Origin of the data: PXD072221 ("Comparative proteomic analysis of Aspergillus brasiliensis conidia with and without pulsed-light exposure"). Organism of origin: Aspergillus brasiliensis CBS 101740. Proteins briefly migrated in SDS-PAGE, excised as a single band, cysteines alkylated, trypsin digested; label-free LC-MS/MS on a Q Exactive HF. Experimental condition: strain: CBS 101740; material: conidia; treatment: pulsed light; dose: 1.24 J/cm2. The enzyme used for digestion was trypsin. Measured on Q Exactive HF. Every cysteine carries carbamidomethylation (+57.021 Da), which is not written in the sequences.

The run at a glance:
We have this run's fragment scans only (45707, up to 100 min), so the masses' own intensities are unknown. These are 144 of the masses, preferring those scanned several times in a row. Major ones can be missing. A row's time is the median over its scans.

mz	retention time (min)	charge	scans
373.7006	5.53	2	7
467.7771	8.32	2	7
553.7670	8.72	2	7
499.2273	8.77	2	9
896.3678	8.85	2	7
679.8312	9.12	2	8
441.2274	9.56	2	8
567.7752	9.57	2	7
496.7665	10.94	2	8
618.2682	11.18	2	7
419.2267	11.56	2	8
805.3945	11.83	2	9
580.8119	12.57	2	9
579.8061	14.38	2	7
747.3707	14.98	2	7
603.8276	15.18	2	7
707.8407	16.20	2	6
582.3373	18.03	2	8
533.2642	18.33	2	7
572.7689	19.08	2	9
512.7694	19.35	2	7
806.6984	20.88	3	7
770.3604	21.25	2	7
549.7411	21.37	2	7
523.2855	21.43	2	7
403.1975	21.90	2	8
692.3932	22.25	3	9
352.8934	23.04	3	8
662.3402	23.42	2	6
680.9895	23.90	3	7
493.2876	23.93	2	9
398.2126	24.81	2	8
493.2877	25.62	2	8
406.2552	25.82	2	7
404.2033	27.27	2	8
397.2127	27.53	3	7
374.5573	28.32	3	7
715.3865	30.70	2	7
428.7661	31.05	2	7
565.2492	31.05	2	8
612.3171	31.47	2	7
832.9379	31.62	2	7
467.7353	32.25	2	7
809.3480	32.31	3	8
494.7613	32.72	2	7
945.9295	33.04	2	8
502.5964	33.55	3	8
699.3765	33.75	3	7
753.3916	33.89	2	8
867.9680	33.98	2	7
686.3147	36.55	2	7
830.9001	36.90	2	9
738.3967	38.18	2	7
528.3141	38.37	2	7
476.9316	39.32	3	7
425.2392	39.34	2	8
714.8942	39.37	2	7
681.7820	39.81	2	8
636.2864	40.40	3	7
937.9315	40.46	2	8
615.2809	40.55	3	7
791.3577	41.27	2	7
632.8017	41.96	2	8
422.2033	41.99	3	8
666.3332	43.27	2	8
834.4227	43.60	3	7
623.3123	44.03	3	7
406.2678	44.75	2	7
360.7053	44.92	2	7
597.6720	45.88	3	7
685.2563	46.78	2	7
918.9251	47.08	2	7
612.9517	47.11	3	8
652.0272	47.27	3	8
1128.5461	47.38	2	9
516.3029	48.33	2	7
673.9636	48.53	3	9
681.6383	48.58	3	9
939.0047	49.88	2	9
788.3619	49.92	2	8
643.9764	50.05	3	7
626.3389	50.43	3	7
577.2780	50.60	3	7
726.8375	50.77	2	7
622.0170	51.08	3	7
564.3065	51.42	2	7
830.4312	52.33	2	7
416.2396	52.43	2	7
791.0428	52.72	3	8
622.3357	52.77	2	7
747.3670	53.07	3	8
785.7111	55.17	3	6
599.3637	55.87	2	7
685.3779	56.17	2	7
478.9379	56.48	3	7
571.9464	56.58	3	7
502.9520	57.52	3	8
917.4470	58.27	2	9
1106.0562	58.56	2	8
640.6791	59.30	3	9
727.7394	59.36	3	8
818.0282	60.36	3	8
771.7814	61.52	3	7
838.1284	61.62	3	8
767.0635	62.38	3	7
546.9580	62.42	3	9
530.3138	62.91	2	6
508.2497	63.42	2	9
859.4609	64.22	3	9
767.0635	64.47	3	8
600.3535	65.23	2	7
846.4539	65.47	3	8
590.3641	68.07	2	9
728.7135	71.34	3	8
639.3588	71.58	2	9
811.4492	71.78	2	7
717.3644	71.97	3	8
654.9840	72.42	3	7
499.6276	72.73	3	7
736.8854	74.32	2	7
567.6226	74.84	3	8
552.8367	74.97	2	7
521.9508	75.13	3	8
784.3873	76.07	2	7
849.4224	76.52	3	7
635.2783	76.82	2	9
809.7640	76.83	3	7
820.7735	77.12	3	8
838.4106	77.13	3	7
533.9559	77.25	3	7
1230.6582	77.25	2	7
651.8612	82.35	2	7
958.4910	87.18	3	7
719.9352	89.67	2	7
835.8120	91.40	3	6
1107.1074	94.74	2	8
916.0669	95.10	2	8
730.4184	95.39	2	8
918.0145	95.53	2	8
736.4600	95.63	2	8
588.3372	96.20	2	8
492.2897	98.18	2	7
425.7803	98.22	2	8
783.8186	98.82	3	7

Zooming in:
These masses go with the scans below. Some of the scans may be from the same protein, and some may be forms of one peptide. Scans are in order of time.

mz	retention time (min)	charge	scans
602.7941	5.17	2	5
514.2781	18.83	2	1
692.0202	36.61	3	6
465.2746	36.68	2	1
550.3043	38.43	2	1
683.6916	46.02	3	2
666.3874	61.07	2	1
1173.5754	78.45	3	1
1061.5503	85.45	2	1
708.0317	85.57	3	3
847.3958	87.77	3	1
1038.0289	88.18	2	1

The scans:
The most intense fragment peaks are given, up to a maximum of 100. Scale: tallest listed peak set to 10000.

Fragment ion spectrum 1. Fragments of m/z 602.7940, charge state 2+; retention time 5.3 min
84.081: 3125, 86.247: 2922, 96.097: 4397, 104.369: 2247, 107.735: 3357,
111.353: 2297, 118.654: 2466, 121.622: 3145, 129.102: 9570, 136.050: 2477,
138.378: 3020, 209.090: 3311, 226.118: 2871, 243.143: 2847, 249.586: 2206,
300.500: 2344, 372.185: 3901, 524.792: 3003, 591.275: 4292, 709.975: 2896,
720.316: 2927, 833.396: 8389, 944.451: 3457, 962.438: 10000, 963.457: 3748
Call: NKELEASEER
Reliability: highly likely
Source protein: Coatomer subunit delta (ASPBRDRAFT_39296, A0A1L9UR04)
Fragment ions:
591.275  y5
720.316  y6
833.396  y7
962.438  y8
243.143  b2
372.185  b3
226.118  b2-NH3
84.081  imm. K-NH3

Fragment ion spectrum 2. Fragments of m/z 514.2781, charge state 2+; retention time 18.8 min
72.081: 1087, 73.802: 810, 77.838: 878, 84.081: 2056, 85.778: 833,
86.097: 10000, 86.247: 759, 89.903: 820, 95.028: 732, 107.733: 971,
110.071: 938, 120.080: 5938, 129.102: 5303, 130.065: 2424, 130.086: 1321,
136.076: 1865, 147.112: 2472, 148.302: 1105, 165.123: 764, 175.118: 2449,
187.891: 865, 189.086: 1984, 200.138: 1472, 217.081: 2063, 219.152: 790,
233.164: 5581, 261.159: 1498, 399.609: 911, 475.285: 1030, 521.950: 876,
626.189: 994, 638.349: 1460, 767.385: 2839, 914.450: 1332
Call: LFEYAKEK
Reliability: highly likely
Source protein: Fructose-bisphosphate aldolase (ASPBRDRAFT_115671, A0A1L9UX01)
Fragment ions:
147.112  y1
475.285  y4
638.349  y5
767.385  y6
914.450  y7
261.159  b2
129.102  y1-H2O
130.086  y1-NH3
233.164  a2
200.138  internal-AK
84.081  imm. K-NH3
86.097  imm. L/I
120.080  imm. F
136.076  imm. Y

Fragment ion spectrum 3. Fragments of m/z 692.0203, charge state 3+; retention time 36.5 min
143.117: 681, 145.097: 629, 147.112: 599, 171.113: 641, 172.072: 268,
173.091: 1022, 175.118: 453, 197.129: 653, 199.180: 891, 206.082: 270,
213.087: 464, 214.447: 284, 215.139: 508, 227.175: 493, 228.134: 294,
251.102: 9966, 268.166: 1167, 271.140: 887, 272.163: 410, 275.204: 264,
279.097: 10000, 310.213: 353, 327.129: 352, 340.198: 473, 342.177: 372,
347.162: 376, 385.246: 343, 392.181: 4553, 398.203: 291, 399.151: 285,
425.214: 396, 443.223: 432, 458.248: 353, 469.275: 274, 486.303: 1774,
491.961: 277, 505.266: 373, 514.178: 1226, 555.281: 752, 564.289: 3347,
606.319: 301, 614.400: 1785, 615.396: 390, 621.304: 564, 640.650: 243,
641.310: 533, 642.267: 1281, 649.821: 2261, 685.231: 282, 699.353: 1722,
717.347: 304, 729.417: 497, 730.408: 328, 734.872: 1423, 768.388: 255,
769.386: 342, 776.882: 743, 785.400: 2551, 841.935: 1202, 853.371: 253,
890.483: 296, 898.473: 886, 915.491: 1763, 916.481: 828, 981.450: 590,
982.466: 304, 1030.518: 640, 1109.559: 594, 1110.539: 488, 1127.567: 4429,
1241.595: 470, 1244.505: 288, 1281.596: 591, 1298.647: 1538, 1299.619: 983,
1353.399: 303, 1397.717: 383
Call: DYLLTAVGNPDGEDKPNKK
Reliability: almost certain
Source protein: Fructose-bisphosphate aldolase (ASPBRDRAFT_115671, A0A1L9UX01)
Fragment ions:
147.112  y1
275.204  y2
486.303  y4
614.400  y5
729.417  y6
915.491  y8
458.248  y8^2
1030.518  y9
1127.567  y10
564.289  y10^2
1241.595  y11
621.304  y11^2
1298.647  y12
649.821  y12^2
1397.717  y13
699.353  y13^2
734.872  y14^2
785.400  y15^2
841.935  y16^2
898.473  y17^2
279.097  b2
392.181  b3
505.266  b4
606.319  b5
469.275  y4-NH3
1109.559  y10-H2O
1110.539  y10-NH3
555.281  y10-H2O^2
1281.596  y12-NH3
641.310  y12-NH3^2
776.882  y15-NH3^2
251.102  a2
143.117  internal-AV-CO
145.097  internal-TA-CO
171.113  internal-AV
172.072  internal-GN
173.091  internal-TA
197.129  internal-LT-H2O
199.180  internal-LL-CO
213.087  internal-PD
215.139  internal-LT
227.175  internal-LL
228.134  internal-AVG
271.140  internal-VGN
272.163  internal-TAV
327.129  internal-NPD
340.198  internal-KPN
342.177  internal-AVGN
385.246  internal-LTAV
399.151  internal-PDGE
514.178  internal-PDGED

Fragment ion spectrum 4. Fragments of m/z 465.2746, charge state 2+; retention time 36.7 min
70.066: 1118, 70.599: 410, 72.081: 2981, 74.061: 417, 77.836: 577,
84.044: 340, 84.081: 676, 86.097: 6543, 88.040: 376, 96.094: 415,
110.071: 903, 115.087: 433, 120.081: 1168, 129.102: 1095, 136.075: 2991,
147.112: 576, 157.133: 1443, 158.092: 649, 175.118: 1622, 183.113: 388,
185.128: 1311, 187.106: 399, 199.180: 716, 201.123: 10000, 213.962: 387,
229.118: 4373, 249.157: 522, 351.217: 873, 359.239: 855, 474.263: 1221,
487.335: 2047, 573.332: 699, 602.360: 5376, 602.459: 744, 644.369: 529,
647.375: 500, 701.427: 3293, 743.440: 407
Call: DLVDALRK
Reliability: more likely than not
Source protein: Phosphomannomutase (ASPBRDRAFT_56532, A0A1L9UGP3), if the peptide is right
Fragment ions:
147.112  y1
487.335  y4
602.360  y5
701.427  y6
351.217  y6^2
229.118  b2
129.102  y1-H2O
88.040  a1
201.123  a2
157.133  internal-AL-CO
185.128  internal-AL
72.081  imm. V
84.081  imm. K-NH3
86.097  imm. L/I

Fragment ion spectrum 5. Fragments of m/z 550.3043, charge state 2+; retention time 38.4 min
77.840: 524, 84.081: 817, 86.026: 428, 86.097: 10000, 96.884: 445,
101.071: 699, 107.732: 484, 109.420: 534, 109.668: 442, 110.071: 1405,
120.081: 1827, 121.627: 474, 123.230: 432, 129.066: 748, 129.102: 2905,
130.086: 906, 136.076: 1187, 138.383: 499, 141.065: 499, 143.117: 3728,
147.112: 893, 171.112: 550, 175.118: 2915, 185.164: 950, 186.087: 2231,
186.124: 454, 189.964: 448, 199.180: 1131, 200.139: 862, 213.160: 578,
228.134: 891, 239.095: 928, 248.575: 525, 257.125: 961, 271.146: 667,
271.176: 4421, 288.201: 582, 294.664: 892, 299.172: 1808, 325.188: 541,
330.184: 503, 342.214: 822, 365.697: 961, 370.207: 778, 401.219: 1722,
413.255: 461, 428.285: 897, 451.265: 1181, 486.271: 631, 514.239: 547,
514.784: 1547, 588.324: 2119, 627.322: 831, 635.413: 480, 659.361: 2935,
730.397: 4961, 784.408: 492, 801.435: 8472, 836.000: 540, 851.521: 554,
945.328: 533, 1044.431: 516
Call: AGGIAAAHYIR
Reliability: almost certain
Source protein: Fructose-bisphosphate aldolase (ASPBRDRAFT_115671, A0A1L9UX01)
Fragment ions:
175.118  y1
288.201  y2
451.265  y3
588.324  y4
659.361  y5
330.184  y5^2
730.397  y6
801.435  y7
401.219  y7^2
486.271  y9^2
514.784  y10^2
129.066  b2
186.087  b3
299.172  b4
370.207  b5
271.176  y2-NH3
784.408  y7-NH3
101.071  a2
342.214  a5
143.117  internal-GI-CO
171.112  internal-GI
228.134  internal-GGI
86.097  imm. L/I
110.071  imm. H
136.076  imm. Y

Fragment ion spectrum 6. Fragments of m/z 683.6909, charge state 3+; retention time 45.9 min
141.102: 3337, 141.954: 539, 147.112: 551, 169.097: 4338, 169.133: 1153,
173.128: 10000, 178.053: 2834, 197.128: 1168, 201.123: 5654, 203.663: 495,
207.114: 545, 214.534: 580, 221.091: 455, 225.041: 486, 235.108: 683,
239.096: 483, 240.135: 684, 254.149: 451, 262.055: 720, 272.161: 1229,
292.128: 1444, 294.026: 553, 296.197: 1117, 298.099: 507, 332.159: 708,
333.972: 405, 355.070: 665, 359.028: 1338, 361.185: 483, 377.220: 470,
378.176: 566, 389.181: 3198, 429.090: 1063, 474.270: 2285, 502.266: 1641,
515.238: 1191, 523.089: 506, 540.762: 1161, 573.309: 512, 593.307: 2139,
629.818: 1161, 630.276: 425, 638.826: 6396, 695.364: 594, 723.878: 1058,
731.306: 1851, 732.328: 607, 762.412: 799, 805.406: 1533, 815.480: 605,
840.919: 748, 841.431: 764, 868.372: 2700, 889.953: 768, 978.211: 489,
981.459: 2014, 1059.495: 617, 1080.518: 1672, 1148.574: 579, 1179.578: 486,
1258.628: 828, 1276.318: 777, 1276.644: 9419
Call: none found

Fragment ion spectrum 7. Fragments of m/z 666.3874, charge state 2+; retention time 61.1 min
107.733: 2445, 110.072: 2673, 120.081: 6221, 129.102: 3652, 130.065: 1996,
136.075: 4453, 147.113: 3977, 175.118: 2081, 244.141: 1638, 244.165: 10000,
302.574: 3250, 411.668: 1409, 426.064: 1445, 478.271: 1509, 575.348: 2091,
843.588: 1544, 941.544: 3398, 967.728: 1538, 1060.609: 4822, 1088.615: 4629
Call: SRIEALLASFPK
Reliability: highly likely
Source protein: Coatomer subunit delta (ASPBRDRAFT_39296, A0A1L9UR04)
Fragment ions:
147.113  y1
244.165  y2
478.271  y4
244.141  b2
941.544  b9
1088.615  b10
129.102  y1-H2O
120.081  imm. F

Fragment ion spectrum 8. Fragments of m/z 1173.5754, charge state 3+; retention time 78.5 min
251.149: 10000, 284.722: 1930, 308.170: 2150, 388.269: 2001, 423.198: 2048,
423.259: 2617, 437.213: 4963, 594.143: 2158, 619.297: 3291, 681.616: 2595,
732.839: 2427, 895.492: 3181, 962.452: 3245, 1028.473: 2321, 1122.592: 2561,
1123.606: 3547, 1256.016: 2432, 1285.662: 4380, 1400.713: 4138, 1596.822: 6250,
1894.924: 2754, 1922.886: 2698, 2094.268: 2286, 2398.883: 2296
Call: LHGEPLFSSHMIDLSEEPVDYNIQTTAAYLK
Reliability: highly likely
Source protein: Fructose-bisphosphate aldolase (ASPBRDRAFT_115671, A0A1L9UX01)
Fragment ions:
423.259  y3
895.492  y8
1285.662  y11
1400.713  y12
1596.822  y14
251.149  b2
308.170  b3
437.213  b4
732.839  b13^2
1922.886  b17

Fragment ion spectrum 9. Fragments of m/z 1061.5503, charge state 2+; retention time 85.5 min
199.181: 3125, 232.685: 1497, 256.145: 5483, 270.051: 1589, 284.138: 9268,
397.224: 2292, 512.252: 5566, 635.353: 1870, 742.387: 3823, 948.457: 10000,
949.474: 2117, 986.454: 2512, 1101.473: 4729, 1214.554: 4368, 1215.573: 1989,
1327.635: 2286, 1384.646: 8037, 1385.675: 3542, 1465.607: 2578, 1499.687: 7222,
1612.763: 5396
Call: LLPWLDGLLDEDERYFK
Reliability: almost certain
Source protein: Fructose-bisphosphate aldolase (ASPBRDRAFT_115671, A0A1L9UX01)
Fragment ions:
742.387  y5
986.454  y7
1101.473  y8
1214.554  y9
1327.635  y10
1384.646  y11
1499.687  y12
1612.763  y13
948.457  y15^2
199.181  a2
284.138  internal-PW

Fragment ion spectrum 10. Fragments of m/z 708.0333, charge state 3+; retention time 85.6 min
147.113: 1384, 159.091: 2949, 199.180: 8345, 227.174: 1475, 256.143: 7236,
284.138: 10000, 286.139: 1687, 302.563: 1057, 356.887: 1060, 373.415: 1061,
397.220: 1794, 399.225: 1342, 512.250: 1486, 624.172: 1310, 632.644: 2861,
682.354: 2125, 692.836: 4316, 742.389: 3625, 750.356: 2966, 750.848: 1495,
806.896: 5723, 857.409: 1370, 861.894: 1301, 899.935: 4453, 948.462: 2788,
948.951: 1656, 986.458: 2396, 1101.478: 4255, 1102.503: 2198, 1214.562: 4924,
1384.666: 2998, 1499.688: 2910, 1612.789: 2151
The same neutral mass as scan 9, at another charge and at about the same time. Shared peaks include that scan's y5, y7, y8, y9, y11, y12, y13 and y15^2.
Call: LLPWLDGLLDEDERYFK
Reliability: almost certain
Source protein: Fructose-bisphosphate aldolase (ASPBRDRAFT_115671, A0A1L9UX01)
Fragment ions:
147.113  y1
742.389  y5
857.409  y6
986.458  y7
1101.478  y8
1214.562  y9
1384.666  y11
692.836  y11^2
1499.688  y12
750.356  y12^2
1612.789  y13
806.896  y13^2
899.935  y14^2
948.462  y15^2
632.644  y15^3
227.174  b2
199.180  a2
256.143  internal-PW-CO
284.138  internal-PW
286.139  internal-LDG
397.220  internal-LPW
399.225  internal-LDGL
512.250  internal-PWLD
682.354  internal-PWLDGL
159.091  imm. W

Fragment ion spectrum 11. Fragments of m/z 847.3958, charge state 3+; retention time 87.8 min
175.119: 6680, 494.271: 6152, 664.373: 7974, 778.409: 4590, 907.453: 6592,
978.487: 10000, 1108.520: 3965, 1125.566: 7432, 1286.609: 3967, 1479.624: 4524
Call: NTTDVTTLFDFCFAENGLTAFR
Reliability: highly likely
Source protein: Phosphomannomutase (ASPBRDRAFT_56532, A0A1L9UGP3)
Fragment ions:
175.119  y1
494.271  y4
664.373  y6
778.409  y7
907.453  y8
978.487  y9
1125.566  y10
1108.520  b10

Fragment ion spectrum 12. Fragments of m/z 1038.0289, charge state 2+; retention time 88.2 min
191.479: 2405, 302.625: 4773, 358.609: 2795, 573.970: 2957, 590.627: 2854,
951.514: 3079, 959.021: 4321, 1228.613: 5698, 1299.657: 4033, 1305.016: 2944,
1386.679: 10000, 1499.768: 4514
Call: NAFELLSAYDELVTLGYR selected as M+1
Reliability: about even
Source protein: Coatomer subunit delta (ASPBRDRAFT_39296, A0A1L9UR04), if the peptide is right
Fragment ions:
1228.613  y10
1299.657  y11
1386.679  y12
1499.768  y13

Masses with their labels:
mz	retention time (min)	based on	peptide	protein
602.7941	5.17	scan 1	NKELEASEER	Coatomer subunit delta (A0A1L9UR04)
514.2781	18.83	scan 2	LFEYAKEK	Fructose-bisphosphate aldolase (A0A1L9UX01)
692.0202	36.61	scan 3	DYLLTAVGNPDGEDKPNKK	Fructose-bisphosphate aldolase (A0A1L9UX01)
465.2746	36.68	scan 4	DLVDALRK (uncertain)	Phosphomannomutase (A0A1L9UGP3), if the peptide is right
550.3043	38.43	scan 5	AGGIAAAHYIR	Fructose-bisphosphate aldolase (A0A1L9UX01)
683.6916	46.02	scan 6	unknown	-
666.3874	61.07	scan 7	SRIEALLASFPK	Coatomer subunit delta (A0A1L9UR04)
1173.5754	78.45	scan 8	LHGEPLFSSHMIDLSEEPVDYNIQTTAAYLK	Fructose-bisphosphate aldolase (A0A1L9UX01)
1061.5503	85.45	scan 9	LLPWLDGLLDEDERYFK	Fructose-bisphosphate aldolase (A0A1L9UX01)
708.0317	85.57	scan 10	LLPWLDGLLDEDERYFK	Fructose-bisphosphate aldolase (A0A1L9UX01)
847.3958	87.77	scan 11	NTTDVTTLFDFCFAENGLTAFR	Phosphomannomutase (A0A1L9UGP3)
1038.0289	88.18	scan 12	NAFELLSAYDELVTLGYR selected as M+1 (uncertain)	Coatomer subunit delta (A0A1L9UR04), if the peptide is right

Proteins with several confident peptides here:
- Scans 1 and 7: 2 peptides of Coatomer subunit delta (ASPBRDRAFT_39296, A0A1L9UR04). These scans cover residues 27-38 and 150-159 of its 518 residues. Scan 12 may belong here too.
- Scans 2, 3, 5, 8, 9 and 10: 5 peptides of Fructose-bisphosphate aldolase (ASPBRDRAFT_115671, A0A1L9UX01). These scans cover residues 22-29, 85-95, 116-163 and 310-328 of its 360 residues.